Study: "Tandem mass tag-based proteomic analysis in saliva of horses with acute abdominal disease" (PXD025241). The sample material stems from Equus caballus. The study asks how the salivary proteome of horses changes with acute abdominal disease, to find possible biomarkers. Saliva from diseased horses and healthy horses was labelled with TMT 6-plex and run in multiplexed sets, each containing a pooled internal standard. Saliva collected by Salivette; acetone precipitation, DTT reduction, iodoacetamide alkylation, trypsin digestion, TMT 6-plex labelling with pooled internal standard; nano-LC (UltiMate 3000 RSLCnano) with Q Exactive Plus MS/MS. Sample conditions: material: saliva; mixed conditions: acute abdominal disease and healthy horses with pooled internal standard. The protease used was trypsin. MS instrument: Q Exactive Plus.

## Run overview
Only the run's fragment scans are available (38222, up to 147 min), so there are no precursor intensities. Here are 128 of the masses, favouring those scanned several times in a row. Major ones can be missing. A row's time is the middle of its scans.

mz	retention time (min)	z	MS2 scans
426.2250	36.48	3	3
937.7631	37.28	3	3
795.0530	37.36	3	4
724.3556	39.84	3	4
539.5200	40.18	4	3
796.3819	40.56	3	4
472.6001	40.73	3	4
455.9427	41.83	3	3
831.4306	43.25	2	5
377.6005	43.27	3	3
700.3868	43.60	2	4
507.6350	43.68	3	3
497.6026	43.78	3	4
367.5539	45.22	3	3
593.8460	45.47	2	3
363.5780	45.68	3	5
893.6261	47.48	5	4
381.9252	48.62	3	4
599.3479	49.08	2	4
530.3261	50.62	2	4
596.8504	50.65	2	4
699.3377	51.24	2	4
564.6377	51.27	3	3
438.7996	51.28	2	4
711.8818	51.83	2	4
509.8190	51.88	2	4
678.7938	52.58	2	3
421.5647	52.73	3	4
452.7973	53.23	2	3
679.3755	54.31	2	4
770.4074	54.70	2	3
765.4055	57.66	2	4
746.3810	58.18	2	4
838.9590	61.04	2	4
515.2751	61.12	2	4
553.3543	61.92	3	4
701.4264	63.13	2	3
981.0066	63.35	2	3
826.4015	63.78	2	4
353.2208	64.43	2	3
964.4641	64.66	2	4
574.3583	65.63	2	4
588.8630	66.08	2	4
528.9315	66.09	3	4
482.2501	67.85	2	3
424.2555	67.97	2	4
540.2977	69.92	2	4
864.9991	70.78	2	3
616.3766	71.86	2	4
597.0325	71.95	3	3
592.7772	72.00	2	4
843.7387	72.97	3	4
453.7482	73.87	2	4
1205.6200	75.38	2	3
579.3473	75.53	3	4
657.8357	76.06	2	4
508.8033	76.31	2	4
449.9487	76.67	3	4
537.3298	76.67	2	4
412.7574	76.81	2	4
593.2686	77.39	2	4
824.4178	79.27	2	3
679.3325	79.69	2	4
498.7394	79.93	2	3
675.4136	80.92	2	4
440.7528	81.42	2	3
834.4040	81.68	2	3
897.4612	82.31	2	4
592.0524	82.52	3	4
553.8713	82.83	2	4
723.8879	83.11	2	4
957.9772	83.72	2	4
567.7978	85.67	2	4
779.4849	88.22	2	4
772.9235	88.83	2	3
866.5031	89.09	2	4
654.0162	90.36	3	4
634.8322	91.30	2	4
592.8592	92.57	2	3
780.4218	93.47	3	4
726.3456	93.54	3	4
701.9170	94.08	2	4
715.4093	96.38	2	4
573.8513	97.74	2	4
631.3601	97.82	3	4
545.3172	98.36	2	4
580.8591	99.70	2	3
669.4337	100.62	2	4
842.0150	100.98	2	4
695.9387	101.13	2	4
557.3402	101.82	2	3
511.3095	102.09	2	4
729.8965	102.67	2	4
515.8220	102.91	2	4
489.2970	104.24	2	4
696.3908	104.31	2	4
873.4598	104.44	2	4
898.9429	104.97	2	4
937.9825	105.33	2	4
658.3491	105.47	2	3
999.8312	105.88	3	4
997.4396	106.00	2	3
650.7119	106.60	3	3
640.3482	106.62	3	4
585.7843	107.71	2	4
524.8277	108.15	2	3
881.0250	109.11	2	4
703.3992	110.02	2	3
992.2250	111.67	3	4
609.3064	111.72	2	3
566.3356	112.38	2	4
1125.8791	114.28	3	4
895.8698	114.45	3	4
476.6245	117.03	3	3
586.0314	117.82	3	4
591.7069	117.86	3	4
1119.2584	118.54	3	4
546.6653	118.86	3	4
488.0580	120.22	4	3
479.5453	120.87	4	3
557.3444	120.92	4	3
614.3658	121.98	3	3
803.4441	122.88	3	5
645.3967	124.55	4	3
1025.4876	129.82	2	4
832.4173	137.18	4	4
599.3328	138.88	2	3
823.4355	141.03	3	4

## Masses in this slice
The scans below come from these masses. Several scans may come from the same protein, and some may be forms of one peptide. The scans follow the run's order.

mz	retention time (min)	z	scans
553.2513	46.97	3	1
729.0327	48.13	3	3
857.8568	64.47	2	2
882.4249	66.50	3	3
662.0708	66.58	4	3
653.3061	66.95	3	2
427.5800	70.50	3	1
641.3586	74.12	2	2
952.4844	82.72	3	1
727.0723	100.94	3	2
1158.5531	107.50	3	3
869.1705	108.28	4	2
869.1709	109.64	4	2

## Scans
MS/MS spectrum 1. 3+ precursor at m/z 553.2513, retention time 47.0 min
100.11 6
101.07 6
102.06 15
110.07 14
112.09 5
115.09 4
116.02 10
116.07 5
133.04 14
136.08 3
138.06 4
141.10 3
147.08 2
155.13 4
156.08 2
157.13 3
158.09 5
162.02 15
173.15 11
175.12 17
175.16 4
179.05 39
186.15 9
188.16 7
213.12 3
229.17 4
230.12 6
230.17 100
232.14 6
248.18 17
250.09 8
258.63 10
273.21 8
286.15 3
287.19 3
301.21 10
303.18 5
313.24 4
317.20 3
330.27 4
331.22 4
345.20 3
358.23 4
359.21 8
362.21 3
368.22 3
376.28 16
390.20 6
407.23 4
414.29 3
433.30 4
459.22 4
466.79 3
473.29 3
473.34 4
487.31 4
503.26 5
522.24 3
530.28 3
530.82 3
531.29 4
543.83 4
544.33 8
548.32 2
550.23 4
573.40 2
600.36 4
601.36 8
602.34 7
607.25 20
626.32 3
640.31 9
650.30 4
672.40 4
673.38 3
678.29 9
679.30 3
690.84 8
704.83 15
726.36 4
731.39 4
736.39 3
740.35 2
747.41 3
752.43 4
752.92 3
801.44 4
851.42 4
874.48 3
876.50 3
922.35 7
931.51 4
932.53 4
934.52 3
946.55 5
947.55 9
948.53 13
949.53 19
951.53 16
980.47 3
Interpreted peaks:
179.05 y1 +C[Carbamidomethyl]
250.09 y2 +A
736.39 y4 +K[TMT6plex]E
851.42 y5 +D
980.47 y6 +E
390.20 b1 +[TMT6plex]-C[Carbamidomethyl]
550.23 b2 +C[Carbamidomethyl]
607.25 b3 +G
678.29 b4 +A
922.35 b6 +ED
640.31 b7++ +K[TMT6plex]
704.83 b8++ +E
740.35 b9++ +A
362.21 a1
522.24 a2
102.06 immonium E
133.04 immonium C(cam)
230.17 tag ion
Ranked matches:
  [TMT6plex]-C[Carbamidomethyl]C[Carbamidomethyl]GAEDK[TMT6plex]EAC[Carbamidomethyl]: secure

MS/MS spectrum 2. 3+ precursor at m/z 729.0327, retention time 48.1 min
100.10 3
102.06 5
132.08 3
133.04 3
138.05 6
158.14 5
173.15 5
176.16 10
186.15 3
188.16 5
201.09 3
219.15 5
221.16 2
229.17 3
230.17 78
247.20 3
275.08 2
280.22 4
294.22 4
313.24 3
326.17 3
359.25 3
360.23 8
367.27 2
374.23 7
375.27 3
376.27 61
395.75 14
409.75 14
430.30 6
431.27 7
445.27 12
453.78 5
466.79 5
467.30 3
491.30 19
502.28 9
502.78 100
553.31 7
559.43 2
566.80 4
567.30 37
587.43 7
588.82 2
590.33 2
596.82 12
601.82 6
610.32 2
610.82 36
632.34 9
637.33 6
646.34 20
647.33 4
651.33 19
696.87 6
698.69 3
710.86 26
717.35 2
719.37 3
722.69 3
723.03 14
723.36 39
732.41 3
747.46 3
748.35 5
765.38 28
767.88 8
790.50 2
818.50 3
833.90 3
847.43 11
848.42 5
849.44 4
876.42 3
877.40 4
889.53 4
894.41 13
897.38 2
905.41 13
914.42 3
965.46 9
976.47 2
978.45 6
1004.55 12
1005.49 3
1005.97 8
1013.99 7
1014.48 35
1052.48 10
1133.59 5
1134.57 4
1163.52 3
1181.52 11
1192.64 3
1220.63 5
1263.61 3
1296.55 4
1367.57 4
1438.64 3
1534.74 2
Interpreted peaks:
376.27 y1 +K[TMT6plex]
491.30 y2 +D
651.33 y3 +C[Carbamidomethyl]
326.17 y3++
765.38 y4 +N
894.41 y5 +E
965.46 y6 +A
1052.48 y7 +S
1181.52 y8 +E
1296.55 y9 +D
1367.57 y10 +A
1438.64 y11 +A
587.43 b1 +[TMT6plex]-K[TMT6plex]
294.22 b1++
747.46 b2 +C[Carbamidomethyl]
374.23 b2++
818.50 b3 +A
409.75 b3++
889.53 b4 +A
445.27 b4++
1004.55 b5 +D
502.78 b5++
1133.59 b6 +E
567.30 b6++
1220.63 b7 +S
610.82 b7++
646.34 b8++ +A
710.86 b9++ +E
1534.74 b10 +N
767.88 b10++
905.41 b12++ +C[Carbamidomethyl]D
359.25 y1-NH3
748.35 y4-NH3
876.42 y5-H2O
877.40 y5-NH3
1163.52 y8-H2O
601.82 b7-H2O++
637.33 b8-H2O++
559.43 a1
790.50 a3
1192.64 a7
723.03 prec-H2O+++
723.36 prec-NH3+++
201.09 internal-AE
275.08 internal-NC[Carbamidomethyl]
102.06 immonium E
133.04 immonium C(cam)
230.17 tag ion
Ranked matches:
  [TMT6plex]-K[TMT6plex]C[Carbamidomethyl]AADESAENC[Carbamidomethyl]DK[TMT6plex]: secure

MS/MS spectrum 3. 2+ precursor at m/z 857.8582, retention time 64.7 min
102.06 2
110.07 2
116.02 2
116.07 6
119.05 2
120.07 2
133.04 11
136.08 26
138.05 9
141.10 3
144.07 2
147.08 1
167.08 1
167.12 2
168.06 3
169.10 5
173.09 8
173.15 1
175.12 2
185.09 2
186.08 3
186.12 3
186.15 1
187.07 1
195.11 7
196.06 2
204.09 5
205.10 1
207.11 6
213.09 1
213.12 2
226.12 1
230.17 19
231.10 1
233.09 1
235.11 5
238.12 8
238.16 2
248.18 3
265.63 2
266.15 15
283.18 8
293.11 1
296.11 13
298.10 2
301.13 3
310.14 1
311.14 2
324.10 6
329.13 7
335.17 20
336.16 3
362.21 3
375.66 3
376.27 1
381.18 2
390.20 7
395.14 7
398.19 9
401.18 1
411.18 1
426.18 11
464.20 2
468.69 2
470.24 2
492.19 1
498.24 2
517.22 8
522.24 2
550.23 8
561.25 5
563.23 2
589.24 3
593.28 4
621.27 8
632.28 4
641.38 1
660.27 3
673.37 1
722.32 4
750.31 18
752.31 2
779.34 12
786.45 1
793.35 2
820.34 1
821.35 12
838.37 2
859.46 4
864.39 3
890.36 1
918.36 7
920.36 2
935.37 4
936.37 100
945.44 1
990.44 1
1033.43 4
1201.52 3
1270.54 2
Interpreted peaks:
120.07 y1 +T
779.34 y7
390.20 b1 +[TMT6plex]-C[Carbamidomethyl]
550.23 b2 +C[Carbamidomethyl]
621.27 b3 +A
750.31 b4 +E
821.35 b5 +A
936.37 b6 +D
1033.43 b7 +P
1201.52 b9 +PA
102.06 y1-H2O
173.09 y2-H2O
336.16 y3-H2O
918.36 b6-H2O
362.21 a1
522.24 a2
593.28 a3
722.32 a4
793.35 a5
141.10 internal-PA-CO
167.12 internal-PP-CO
169.10 internal-PA
185.09 internal-DP-CO
187.07 internal-AD
195.11 internal-PP
207.11 internal-YA-CO
213.09 internal-DP
235.11 internal-YA
266.15 internal-PPA
296.11 internal-C[Carbamidomethyl]Y-CO
310.14 internal-DPP
324.10 internal-C[Carbamidomethyl]Y
329.13 internal-PAC[Carbamidomethyl]
381.18 internal-ADPP
395.14 internal-AC[Carbamidomethyl]Y
426.18 internal-PPAC[Carbamidomethyl]
492.19 internal-PAC[Carbamidomethyl]Y
589.24 internal-PPAC[Carbamidomethyl]Y
133.04 immonium C(cam)
136.08 immonium Y
230.17 tag ion
Ranked matches:
  [TMT6plex]-C[Carbamidomethyl]C[Carbamidomethyl]AEADPPAC[Carbamidomethyl]YAT: secure

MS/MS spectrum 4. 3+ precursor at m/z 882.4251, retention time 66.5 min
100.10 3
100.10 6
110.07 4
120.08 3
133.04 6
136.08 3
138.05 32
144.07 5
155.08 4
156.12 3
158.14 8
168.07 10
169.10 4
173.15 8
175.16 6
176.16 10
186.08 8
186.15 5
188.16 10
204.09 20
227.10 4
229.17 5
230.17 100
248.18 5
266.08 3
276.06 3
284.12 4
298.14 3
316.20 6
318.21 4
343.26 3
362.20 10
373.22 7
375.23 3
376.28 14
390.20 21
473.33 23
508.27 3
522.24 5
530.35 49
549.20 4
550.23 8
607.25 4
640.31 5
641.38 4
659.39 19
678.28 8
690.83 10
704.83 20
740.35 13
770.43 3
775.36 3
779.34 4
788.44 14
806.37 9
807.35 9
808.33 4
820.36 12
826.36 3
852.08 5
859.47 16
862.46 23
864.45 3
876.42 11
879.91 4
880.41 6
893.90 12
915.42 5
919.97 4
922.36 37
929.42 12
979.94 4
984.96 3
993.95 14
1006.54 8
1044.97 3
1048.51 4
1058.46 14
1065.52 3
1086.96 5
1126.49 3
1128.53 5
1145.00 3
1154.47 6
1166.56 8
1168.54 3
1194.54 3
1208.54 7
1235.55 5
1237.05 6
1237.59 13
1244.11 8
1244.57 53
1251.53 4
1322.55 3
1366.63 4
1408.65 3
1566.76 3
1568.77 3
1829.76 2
Against scan 1, this peptide measures about 987.52 Da heavier. Recurring here: scan 1's b1, b2, b3, b4, b6, b7++, b8++ and b9++. Moved by the same mass: scan 1's y1 to 1166.56 (y8 here), y2 to 1237.59 (y9 here).
Interpreted peaks:
376.28 y1 +K[TMT6plex]
473.33 y2 +P
530.35 y3 +G
659.39 y4 +E
788.44 y5 +E
859.47 y6 +A
1006.54 y7 +F
1166.56 y8 +C[Carbamidomethyl]
1237.59 y9 +A
1366.63 y10 +E
862.46 y11++ +K[TMT6plex]
919.97 y12++ +D
1048.51 y15++ +GAE
1128.53 y16++ +C[Carbamidomethyl]
390.20 b1 +[TMT6plex]-C[Carbamidomethyl]
550.23 b2 +C[Carbamidomethyl]
607.25 b3 +G
678.28 b4 +A
922.36 b6 +ED
640.31 b7++ +K[TMT6plex]
1408.65 b8 +E
704.83 b8++
740.35 b9++ +A
820.36 b10++ +C[Carbamidomethyl]
893.90 b11++ +F
929.42 b12++ +A
993.95 b13++ +E
1058.46 b14++ +E
1086.96 b15++ +G
641.38 y4-H2O
770.43 y5-H2O
1126.49 b16-H2O++
362.20 a1
522.24 a2
876.42 prec-H2O+++
155.08 internal-GP
284.12 internal-EGP
120.08 immonium F
133.04 immonium C(cam)
230.17 tag ion
Ranked matches:
  [TMT6plex]-C[Carbamidomethyl]C[Carbamidomethyl]GAEDK[TMT6plex]EAC[Carbamidomethyl]FAEEGPK[TMT6plex]: secure

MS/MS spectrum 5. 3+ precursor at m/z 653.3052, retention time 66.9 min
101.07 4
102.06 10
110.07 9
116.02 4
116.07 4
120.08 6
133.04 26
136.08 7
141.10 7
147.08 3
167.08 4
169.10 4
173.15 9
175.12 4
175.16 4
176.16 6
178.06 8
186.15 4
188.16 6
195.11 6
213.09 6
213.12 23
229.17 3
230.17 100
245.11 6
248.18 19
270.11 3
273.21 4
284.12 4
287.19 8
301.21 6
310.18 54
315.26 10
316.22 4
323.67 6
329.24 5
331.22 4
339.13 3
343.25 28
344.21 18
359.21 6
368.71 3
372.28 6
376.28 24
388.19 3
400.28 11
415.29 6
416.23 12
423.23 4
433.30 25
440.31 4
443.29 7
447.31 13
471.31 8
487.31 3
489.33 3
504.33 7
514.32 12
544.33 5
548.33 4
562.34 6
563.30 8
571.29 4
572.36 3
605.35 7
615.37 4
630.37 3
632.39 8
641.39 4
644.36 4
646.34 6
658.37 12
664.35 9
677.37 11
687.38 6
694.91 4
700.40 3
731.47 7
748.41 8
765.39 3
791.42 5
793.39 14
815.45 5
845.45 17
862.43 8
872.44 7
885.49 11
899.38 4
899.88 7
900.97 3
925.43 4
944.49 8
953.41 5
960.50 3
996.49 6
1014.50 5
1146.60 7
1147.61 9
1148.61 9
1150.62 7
Interpreted peaks:
447.31 y2 +K[TMT6plex]A
562.34 y3 +D
677.37 y4 +D
748.41 y5 +A
845.45 y6 +P
423.23 y6++
301.21 b1 +[TMT6plex]-A
416.23 b2 +D
563.30 b3 +F
664.35 b4 +T
793.39 b5 +E
953.41 b6 +C[Carbamidomethyl]
544.33 y3-H2O
646.34 b4-H2O
273.21 a1
765.39 a5
925.43 a6
102.06 immonium E
120.08 immonium F
133.04 immonium C(cam)
230.17 tag ion
Ranked matches:
  [TMT6plex]-ADFTEC[Carbamidomethyl]C[Carbamidomethyl]PADDK[TMT6plex]A: secure

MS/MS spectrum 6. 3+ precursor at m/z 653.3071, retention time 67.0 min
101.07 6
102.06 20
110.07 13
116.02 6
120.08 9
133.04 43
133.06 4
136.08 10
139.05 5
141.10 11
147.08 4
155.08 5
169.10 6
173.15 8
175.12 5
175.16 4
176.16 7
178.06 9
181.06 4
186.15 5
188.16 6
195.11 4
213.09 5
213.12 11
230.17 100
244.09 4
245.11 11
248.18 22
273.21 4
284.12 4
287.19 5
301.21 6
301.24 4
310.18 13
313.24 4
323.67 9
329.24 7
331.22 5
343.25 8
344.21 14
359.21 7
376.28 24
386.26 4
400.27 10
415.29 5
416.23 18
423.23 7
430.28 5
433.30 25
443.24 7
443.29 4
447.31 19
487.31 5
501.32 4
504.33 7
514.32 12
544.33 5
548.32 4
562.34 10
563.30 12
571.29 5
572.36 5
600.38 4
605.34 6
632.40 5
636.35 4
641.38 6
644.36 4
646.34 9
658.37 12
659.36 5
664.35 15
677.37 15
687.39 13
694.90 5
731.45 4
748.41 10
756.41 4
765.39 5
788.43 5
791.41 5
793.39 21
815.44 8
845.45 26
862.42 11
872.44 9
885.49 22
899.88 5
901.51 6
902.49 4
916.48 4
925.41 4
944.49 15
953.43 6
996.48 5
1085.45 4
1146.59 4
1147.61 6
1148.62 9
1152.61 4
Same precursor as scan 5 and at about the same time. The peaks in common include that scan's b5, b6, y2, y3, y4, y5, y6 and y6++.
Interpreted peaks:
447.31 y2 +K[TMT6plex]A
562.34 y3 +D
677.37 y4 +D
748.41 y5 +A
845.45 y6 +P
423.23 y6++
301.21 b1 +[TMT6plex]-A
416.23 b2 +D
563.30 b3 +F
664.35 b4 +T
793.39 b5 +E
953.43 b6 +C[Carbamidomethyl]
430.28 y2-NH3
544.33 y3-H2O
659.36 y4-H2O
646.34 b4-H2O
273.21 a1
765.39 a5
284.12 internal-PAD
756.41 internal-PADDK[TMT6plex]
102.06 immonium E
120.08 immonium F
133.04 immonium C(cam)
230.17 tag ion
Ranked matches:
  [TMT6plex]-ADFTEC[Carbamidomethyl]C[Carbamidomethyl]PADDK[TMT6plex]A: secure

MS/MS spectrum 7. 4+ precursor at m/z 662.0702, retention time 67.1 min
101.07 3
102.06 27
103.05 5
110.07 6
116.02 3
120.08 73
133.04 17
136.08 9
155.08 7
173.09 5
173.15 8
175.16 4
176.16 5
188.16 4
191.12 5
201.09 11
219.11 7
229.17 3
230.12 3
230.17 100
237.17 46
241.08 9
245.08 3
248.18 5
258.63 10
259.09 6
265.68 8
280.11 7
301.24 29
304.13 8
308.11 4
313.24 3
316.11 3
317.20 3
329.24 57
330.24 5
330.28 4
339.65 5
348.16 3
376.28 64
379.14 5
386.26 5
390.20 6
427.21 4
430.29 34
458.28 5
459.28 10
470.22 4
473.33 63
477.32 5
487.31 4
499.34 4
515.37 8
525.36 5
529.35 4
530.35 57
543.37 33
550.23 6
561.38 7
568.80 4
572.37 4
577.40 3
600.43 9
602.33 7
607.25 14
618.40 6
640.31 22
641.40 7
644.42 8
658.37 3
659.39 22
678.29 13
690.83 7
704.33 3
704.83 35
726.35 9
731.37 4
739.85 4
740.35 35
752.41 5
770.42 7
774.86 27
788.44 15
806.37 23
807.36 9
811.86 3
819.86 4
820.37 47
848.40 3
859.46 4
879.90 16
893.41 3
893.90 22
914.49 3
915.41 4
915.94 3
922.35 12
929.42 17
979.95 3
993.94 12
Same neutral mass as scan 4, at another charge. Shared peaks include that scan's b12++, b13++, y1, y2, y3, y4, y5 and y6.
Interpreted peaks:
376.28 y1 +K[TMT6plex]
473.33 y2 +P
237.17 y2++
530.35 y3 +G
265.68 y3++
659.39 y4 +E
788.44 y5 +E
859.46 y6 +A
390.20 b1 +[TMT6plex]-C[Carbamidomethyl]
550.23 b2 +C[Carbamidomethyl]
607.25 b3 +G
678.29 b4 +A
922.35 b6 +ED
640.31 b7++ +K[TMT6plex]
704.83 b8++ +E
740.35 b9++ +A
820.37 b10++ +C[Carbamidomethyl]
893.90 b11++ +F
929.42 b12++ +A
993.94 b13++ +E
770.42 y5-H2O
155.08 internal-GP
173.09 internal-AE-CO
191.12 internal-FA-CO
201.09 internal-AE
219.11 internal-FA
241.08 internal-EE-H2O
245.08 internal-ED
259.09 internal-EE
280.11 internal-C[Carbamidomethyl]F-CO
308.11 internal-C[Carbamidomethyl]F
316.11 internal-AED
348.16 internal-FAE
379.14 internal-AC[Carbamidomethyl]F
487.31 internal-K[TMT6plex]E
602.33 internal-EDK[TMT6plex]
102.06 immonium E
120.08 immonium F
133.04 immonium C(cam)
230.17 tag ion
Ranked matches:
  [TMT6plex]-C[Carbamidomethyl]C[Carbamidomethyl]GAEDK[TMT6plex]EAC[Carbamidomethyl]FAEEGPK[TMT6plex]: secure

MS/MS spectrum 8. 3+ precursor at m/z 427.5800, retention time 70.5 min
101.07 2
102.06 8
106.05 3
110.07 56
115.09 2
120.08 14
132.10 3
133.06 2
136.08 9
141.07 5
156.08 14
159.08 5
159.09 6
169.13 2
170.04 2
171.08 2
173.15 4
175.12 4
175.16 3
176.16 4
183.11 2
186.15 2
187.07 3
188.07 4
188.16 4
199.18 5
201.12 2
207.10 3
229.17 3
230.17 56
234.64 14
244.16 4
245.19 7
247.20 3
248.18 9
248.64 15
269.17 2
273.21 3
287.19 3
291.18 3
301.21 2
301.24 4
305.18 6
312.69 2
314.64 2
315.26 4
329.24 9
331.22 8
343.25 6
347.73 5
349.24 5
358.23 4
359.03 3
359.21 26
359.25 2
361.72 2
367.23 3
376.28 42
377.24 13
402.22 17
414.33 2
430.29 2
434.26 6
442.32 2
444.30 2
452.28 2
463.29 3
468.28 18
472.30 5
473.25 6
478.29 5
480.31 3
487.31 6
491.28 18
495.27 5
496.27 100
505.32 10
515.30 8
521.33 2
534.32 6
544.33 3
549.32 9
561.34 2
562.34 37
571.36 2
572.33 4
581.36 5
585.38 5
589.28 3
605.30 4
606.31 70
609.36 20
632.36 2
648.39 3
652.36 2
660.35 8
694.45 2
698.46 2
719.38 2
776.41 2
Interpreted peaks:
376.28 y1 +K[TMT6plex]
505.32 y2 +E
562.34 y3 +G
377.24 b1 +[TMT6plex]-F
491.28 b2 +N
606.31 b3 +D
776.41 b5 +LG
487.31 y2-H2O
244.16 y2-H2O++
544.33 y3-H2O
589.28 b3-NH3
349.24 a1
463.29 a2
102.06 immonium E
120.08 immonium F
230.17 tag ion
Ranked matches:
  [TMT6plex]-FNDLGEK[TMT6plex]: secure

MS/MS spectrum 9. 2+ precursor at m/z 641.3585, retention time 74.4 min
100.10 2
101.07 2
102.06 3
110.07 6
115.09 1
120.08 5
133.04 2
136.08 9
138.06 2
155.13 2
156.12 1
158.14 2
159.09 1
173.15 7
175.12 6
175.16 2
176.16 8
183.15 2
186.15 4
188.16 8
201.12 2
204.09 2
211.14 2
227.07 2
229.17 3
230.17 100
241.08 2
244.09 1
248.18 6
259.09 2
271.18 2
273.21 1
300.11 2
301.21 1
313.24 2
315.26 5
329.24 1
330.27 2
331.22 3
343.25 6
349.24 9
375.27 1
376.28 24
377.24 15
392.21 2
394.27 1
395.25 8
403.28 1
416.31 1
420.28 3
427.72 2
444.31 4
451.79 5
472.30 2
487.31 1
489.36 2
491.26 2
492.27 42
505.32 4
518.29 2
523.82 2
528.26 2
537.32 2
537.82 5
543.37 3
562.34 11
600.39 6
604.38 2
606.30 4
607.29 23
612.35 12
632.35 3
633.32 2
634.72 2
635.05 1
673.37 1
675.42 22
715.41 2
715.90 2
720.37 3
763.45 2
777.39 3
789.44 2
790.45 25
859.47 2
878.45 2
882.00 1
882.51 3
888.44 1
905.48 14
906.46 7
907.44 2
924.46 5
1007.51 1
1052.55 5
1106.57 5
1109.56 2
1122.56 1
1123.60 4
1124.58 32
Compared with scan 8, the neutral mass is about 0.98 Da heavier. The peaks in common include that scan's b1, y1, y2 and y3. Moved by the same mass: that scan's b2 to 492.27, b3 to 607.29, b5 to 777.39.
Interpreted peaks:
376.28 y1 +K[TMT6plex]
505.32 y2 +E
562.34 y3 +G
675.42 y4 +L
790.45 y5 +D
905.48 y6 +N[Deamidated]
377.24 b1 +[TMT6plex]-F
492.27 b2 +N[Deamidated]
607.29 b3 +D
720.37 b4 +L
777.39 b5 +G
487.31 y2-H2O
349.24 a1
632.35 prec-H2O++
102.06 immonium E
120.08 immonium F
230.17 tag ion
Ranked matches:
  [TMT6plex]-FN[Deamidated]DLGEK[TMT6plex]: secure

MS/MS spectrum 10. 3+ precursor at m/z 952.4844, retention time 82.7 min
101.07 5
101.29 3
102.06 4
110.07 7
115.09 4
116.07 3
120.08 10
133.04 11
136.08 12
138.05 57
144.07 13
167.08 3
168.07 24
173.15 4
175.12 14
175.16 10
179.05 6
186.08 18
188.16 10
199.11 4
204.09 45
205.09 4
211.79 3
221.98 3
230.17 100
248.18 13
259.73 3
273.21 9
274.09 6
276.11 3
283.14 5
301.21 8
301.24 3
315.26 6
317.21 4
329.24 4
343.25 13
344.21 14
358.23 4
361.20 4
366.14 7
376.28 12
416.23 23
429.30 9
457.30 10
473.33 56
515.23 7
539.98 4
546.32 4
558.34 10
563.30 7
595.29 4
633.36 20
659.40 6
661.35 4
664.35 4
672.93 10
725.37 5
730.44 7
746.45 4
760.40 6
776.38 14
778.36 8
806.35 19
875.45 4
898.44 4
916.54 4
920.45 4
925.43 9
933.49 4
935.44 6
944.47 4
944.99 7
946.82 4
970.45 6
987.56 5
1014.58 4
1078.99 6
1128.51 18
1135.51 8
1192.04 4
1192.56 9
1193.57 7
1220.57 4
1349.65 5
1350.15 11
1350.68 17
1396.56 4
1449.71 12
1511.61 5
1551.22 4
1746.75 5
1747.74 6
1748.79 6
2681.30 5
Compared with scan 6, this peptide measures about 897.53 Da heavier. Recurring here: scan 6's b1, b2, b3 and b4.
Interpreted peaks:
376.28 y1 +K[TMT6plex]
473.33 y2 +P
916.54 y6
672.93 y8++ +K[TMT6plex]A
730.44 y9++ +D
301.21 b1 +[TMT6plex]-A
416.23 b2 +D
563.30 b3 +F
664.35 b4 +T
1396.56 b10
1511.61 b11 +D
970.45 b13++ +K[TMT6plex]A
1078.99 b15++ +GC[Carbamidomethyl]
1135.51 b16++ +L
1192.04 b17++ +I
273.21 a1
946.82 prec-NH3+++
102.06 immonium E
120.08 immonium F
133.04 immonium C(cam)
230.17 tag ion
Ranked matches:
  [TMT6plex]-ADFTEC[Carbamidomethyl]C[Carbamidomethyl]PADDK[TMT6plex]AGC[Carbamidomethyl]LIPK[TMT6plex]: secure

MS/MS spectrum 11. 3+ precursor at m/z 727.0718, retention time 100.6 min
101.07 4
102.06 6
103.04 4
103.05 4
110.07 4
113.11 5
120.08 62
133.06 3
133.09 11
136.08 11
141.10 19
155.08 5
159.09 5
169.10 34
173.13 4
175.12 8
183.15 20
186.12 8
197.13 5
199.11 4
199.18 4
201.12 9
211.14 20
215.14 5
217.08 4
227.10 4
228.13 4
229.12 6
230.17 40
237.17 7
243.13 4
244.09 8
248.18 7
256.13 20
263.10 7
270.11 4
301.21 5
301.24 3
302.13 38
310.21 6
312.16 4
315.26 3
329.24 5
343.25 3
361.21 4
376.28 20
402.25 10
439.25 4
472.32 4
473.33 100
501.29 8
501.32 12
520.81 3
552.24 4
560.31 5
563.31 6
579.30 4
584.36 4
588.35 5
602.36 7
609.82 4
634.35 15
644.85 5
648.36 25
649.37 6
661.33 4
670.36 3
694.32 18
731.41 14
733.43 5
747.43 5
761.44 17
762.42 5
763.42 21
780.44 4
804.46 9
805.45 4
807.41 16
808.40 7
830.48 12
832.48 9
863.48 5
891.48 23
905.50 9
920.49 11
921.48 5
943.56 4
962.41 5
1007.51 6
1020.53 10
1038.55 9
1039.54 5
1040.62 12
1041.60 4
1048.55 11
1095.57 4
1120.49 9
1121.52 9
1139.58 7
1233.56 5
Interpreted peaks:
376.28 y1 +K[TMT6plex]
473.33 y2 +P
237.17 y2++
602.36 y3 +E
731.41 y4 +E
830.48 y5 +V
943.56 y6 +L
1040.62 y7 +P
520.81 y7++
301.21 b1 +[TMT6plex]-A
402.25 b2 +T
501.32 b3 +V
763.42 b5 +FD
891.48 b6 +Q
1038.55 b7 +F
1139.58 b8 +T
584.36 y3-H2O
1020.53 b7-H2O
863.48 a6
310.21 internal-PLV
439.25 internal-PLVE
101.07 immonium Q
102.06 immonium E
120.08 immonium F
230.17 tag ion
Ranked matches:
  [TMT6plex]-ATVFDQFTPLVEEPK[TMT6plex]: secure

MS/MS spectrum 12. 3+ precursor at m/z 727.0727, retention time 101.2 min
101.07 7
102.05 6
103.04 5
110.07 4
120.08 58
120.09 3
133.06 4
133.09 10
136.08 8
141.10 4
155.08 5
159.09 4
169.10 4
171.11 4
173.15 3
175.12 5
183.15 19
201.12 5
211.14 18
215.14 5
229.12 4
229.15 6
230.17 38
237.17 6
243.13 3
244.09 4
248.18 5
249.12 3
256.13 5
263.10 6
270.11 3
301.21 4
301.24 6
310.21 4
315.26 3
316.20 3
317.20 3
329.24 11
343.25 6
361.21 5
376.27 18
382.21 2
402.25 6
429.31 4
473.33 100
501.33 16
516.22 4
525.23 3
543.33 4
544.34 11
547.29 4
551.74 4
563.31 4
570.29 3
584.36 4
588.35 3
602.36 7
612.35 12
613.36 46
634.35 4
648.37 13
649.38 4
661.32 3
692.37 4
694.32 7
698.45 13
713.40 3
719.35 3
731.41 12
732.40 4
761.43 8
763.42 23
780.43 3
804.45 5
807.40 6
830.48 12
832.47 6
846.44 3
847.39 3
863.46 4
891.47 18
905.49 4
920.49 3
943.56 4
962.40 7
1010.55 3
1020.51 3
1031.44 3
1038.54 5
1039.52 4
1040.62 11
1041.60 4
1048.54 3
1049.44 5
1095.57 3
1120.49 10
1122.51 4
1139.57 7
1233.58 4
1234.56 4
Same precursor as scan 11. Recurring here: scan 11's y1, y2, y2++, y3, y4, y5, y6 and y7.
Interpreted peaks:
376.27 y1 +K[TMT6plex]
473.33 y2 +P
237.17 y2++
602.36 y3 +E
731.41 y4 +E
830.48 y5 +V
943.56 y6 +L
1040.62 y7 +P
301.21 b1 +[TMT6plex]-A
402.25 b2 +T
501.33 b3 +V
763.42 b5 +FD
891.47 b6 +Q
1038.54 b7 +F
584.36 y3-H2O
713.40 y4-H2O
1010.55 a7
310.21 internal-PLV
101.07 immonium Q
102.05 immonium E
120.08 immonium F
230.17 tag ion
Ranked matches:
  [TMT6plex]-ATVFDQFTPLVEEPK[TMT6plex]: secure

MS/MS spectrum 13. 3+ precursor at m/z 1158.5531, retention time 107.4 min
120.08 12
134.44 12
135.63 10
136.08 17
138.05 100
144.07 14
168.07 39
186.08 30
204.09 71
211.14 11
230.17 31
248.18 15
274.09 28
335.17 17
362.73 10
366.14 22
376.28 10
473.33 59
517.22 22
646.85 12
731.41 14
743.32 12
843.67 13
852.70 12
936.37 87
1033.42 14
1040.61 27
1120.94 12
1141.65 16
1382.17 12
Relative to scan 12, the neutral mass is about 1294.44 Da heavier. Recurring here: that scan's y1, y2, y4 and y7.
Interpreted peaks:
376.28 y1 +K[TMT6plex]
473.33 y2 +P
731.41 y4 +EE
1040.61 y7 +PLV
1141.65 y8 +T
936.37 b6
1033.42 b7 +P
120.08 immonium F
136.08 immonium Y
230.17 tag ion
Ranked matches:
  [TMT6plex]-C[Carbamidomethyl]C[Carbamidomethyl]AEADPPAC[Carbamidomethyl]YATVFDQFTPLVEEPK[TMT6plex]: probable

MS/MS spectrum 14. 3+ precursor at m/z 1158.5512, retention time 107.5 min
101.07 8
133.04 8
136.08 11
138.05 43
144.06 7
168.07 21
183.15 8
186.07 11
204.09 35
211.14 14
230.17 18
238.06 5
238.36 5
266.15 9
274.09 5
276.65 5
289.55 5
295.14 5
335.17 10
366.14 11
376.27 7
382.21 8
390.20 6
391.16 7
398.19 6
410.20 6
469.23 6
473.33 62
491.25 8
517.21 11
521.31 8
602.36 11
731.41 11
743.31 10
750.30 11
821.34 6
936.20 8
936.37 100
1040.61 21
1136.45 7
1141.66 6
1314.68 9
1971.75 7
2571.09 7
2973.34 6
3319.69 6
Same precursor as scan 13 and at about the same time. The peaks in common include that scan's b6, y1, y2, y4, y7 and y8.
Interpreted peaks:
376.27 y1 +K[TMT6plex]
473.33 y2 +P
602.36 y3 +E
731.41 y4 +E
1040.61 y7 +PLV
1141.66 y8 +T
390.20 b1 +[TMT6plex]-C[Carbamidomethyl]
750.30 b4 +C[Carbamidomethyl]AE
821.34 b5 +A
936.37 b6 +D
183.15 internal-PL-CO
211.14 internal-PL
266.15 internal-PPA
391.16 internal-FDQ
101.07 immonium Q
133.04 immonium C(cam)
136.08 immonium Y
230.17 tag ion
Ranked matches:
  [TMT6plex]-C[Carbamidomethyl]C[Carbamidomethyl]AEADPPAC[Carbamidomethyl]YATVFDQFTPLVEEPK[TMT6plex]: probable

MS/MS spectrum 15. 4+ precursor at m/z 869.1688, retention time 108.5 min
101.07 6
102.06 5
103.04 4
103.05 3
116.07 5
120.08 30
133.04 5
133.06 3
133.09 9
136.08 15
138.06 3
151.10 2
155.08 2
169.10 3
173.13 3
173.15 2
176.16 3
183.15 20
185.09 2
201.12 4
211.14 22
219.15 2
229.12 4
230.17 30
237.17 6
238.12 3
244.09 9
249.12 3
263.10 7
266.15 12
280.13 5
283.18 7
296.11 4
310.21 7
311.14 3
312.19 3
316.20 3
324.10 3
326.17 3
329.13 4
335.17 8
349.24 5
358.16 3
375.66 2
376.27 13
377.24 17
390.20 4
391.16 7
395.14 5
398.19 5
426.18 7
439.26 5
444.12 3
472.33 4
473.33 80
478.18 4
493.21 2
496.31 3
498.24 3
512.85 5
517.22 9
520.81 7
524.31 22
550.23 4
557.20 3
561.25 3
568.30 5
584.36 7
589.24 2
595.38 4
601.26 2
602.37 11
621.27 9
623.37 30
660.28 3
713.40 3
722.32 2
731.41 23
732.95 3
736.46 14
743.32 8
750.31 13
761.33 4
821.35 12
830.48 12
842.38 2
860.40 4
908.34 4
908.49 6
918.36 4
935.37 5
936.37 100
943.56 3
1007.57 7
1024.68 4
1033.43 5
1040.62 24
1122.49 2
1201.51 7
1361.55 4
The same neutral mass as scan 13, in a different charge state. Recurring here: scan 13's b6, b7, y1, y2, y4 and y7.
Interpreted peaks:
376.27 y1 +K[TMT6plex]
473.33 y2 +P
237.17 y2++
602.37 y3 +E
731.41 y4 +E
830.48 y5 +V
943.56 y6 +L
1040.62 y7 +P
520.81 y7++
390.20 b1 +[TMT6plex]-C[Carbamidomethyl]
550.23 b2 +C[Carbamidomethyl]
621.27 b3 +A
750.31 b4 +E
821.35 b5 +A
936.37 b6 +D
1033.43 b7 +P
1201.51 b9 +PA
1361.55 b10 +C[Carbamidomethyl]
584.36 y3-H2O
713.40 y4-H2O
918.36 b6-H2O
722.32 a4
169.10 internal-PA
173.13 internal-TV-CO
183.15 internal-PL-CO
201.12 internal-TV
211.14 internal-PL
229.12 internal-VE
244.09 internal-DQ
249.12 internal-FT
263.10 internal-FD
266.15 internal-PPA
296.11 internal-C[Carbamidomethyl]Y-CO
310.21 internal-PLV
312.19 internal-TPL
324.10 internal-C[Carbamidomethyl]Y
329.13 internal-PAC[Carbamidomethyl]
358.16 internal-VEE
391.16 internal-FDQ
395.14 internal-AC[Carbamidomethyl]Y
426.18 internal-PPAC[Carbamidomethyl]
439.26 internal-PLVE
568.30 internal-PLVEE
589.24 internal-PPAC[Carbamidomethyl]Y
660.28 internal-PPAC[Carbamidomethyl]YA
101.07 immonium Q
102.06 immonium E
120.08 immonium F
133.04 immonium C(cam)
136.08 immonium Y
230.17 tag ion
Ranked matches:
  [TMT6plex]-C[Carbamidomethyl]C[Carbamidomethyl]AEADPPAC[Carbamidomethyl]YATVFDQFTPLVEEPK[TMT6plex]: secure

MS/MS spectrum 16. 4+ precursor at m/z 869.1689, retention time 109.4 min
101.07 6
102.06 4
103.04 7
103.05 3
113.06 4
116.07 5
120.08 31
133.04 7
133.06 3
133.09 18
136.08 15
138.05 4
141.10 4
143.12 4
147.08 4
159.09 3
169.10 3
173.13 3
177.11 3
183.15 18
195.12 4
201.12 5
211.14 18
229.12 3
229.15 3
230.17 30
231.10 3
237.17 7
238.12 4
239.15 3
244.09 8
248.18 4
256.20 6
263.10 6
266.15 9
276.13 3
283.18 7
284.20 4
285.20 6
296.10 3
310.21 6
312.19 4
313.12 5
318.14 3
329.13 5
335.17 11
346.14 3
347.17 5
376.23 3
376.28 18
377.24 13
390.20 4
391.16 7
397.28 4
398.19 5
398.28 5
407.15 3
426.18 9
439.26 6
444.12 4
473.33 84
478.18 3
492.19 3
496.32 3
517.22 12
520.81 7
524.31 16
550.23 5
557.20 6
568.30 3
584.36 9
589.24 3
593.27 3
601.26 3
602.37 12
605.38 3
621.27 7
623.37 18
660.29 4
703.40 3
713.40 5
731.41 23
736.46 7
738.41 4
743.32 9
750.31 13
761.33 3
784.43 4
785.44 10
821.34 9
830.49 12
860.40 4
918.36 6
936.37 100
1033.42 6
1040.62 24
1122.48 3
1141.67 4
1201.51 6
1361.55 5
The same precursor as scan 15. The peaks in common include scan 15's y1, y2, y2++, y3, y4, y5, y7 and y7++.
Interpreted peaks:
376.28 y1 +K[TMT6plex]
473.33 y2 +P
237.17 y2++
602.37 y3 +E
731.41 y4 +E
830.49 y5 +V
1040.62 y7 +PL
520.81 y7++
1141.67 y8 +T
390.20 b1 +[TMT6plex]-C[Carbamidomethyl]
550.23 b2 +C[Carbamidomethyl]
621.27 b3 +A
750.31 b4 +E
821.34 b5 +A
936.37 b6 +D
1033.42 b7 +P
1201.51 b9 +PA
1361.55 b10 +C[Carbamidomethyl]
584.36 y3-H2O
713.40 y4-H2O
918.36 b6-H2O
593.27 a3
141.10 internal-PA-CO
169.10 internal-PA
173.13 internal-TV-CO
183.15 internal-PL-CO
201.12 internal-TV
211.14 internal-PL
229.12 internal-VE
244.09 internal-DQ
263.10 internal-FD
266.15 internal-PPA
276.13 internal-QF
310.21 internal-PLV
312.19 internal-TPL
329.13 internal-PAC[Carbamidomethyl]
391.16 internal-FDQ
426.18 internal-PPAC[Carbamidomethyl]
492.19 internal-PAC[Carbamidomethyl]Y
568.30 internal-PLVEE
589.24 internal-PPAC[Carbamidomethyl]Y
101.07 immonium Q
102.06 immonium E
120.08 immonium F
133.04 immonium C(cam)
136.08 immonium Y
230.17 tag ion
Ranked matches:
  [TMT6plex]-C[Carbamidomethyl]C[Carbamidomethyl]AEADPPAC[Carbamidomethyl]YATVFDQFTPLVEEPK[TMT6plex]: secure

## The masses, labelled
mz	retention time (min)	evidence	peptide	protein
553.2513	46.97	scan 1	[TMT6plex]-C[Carbamidomethyl]C[Carbamidomethyl]GAEDK[TMT6plex]EAC[Carbamidomethyl]	a variant or close relative of ALB
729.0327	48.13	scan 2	[TMT6plex]-K[TMT6plex]C[Carbamidomethyl]AADESAENC[Carbamidomethyl]DK[TMT6plex]	ALB
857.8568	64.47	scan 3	[TMT6plex]-C[Carbamidomethyl]C[Carbamidomethyl]AEADPPAC[Carbamidomethyl]YAT	a variant or close relative of ALB
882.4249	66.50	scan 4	[TMT6plex]-C[Carbamidomethyl]C[Carbamidomethyl]GAEDK[TMT6plex]EAC[Carbamidomethyl]FAEEGPK[TMT6plex]	a variant or close relative of ALB
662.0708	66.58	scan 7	[TMT6plex]-C[Carbamidomethyl]C[Carbamidomethyl]GAEDK[TMT6plex]EAC[Carbamidomethyl]FAEEGPK[TMT6plex]	a variant or close relative of ALB
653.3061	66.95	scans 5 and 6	[TMT6plex]-ADFTEC[Carbamidomethyl]C[Carbamidomethyl]PADDK[TMT6plex]A	a variant or close relative of ALB
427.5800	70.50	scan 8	[TMT6plex]-FNDLGEK[TMT6plex]	ALB
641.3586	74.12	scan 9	[TMT6plex]-FN[Deamidated]DLGEK[TMT6plex]	ALB
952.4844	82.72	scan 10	[TMT6plex]-ADFTEC[Carbamidomethyl]C[Carbamidomethyl]PADDK[TMT6plex]AGC[Carbamidomethyl]LIPK[TMT6plex]	a variant or close relative of ALB
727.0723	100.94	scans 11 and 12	[TMT6plex]-ATVFDQFTPLVEEPK[TMT6plex]	a variant or close relative of ALB
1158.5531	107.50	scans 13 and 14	[TMT6plex]-C[Carbamidomethyl]C[Carbamidomethyl]AEADPPAC[Carbamidomethyl]YATVFDQFTPLVEEPK[TMT6plex]	a variant or close relative of ALB
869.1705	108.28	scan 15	[TMT6plex]-C[Carbamidomethyl]C[Carbamidomethyl]AEADPPAC[Carbamidomethyl]YATVFDQFTPLVEEPK[TMT6plex]	a variant or close relative of ALB
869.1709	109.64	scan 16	[TMT6plex]-C[Carbamidomethyl]C[Carbamidomethyl]AEADPPAC[Carbamidomethyl]YATVFDQFTPLVEEPK[TMT6plex]	a variant or close relative of ALB

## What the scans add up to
- Scans 1, 2, 3, 4, 5, 6, 7, 8, 9, 10, 11, 12, 13, 14, 15 and 16: 9 peptides of Albumin (ALB, P35747) or of its close relatives.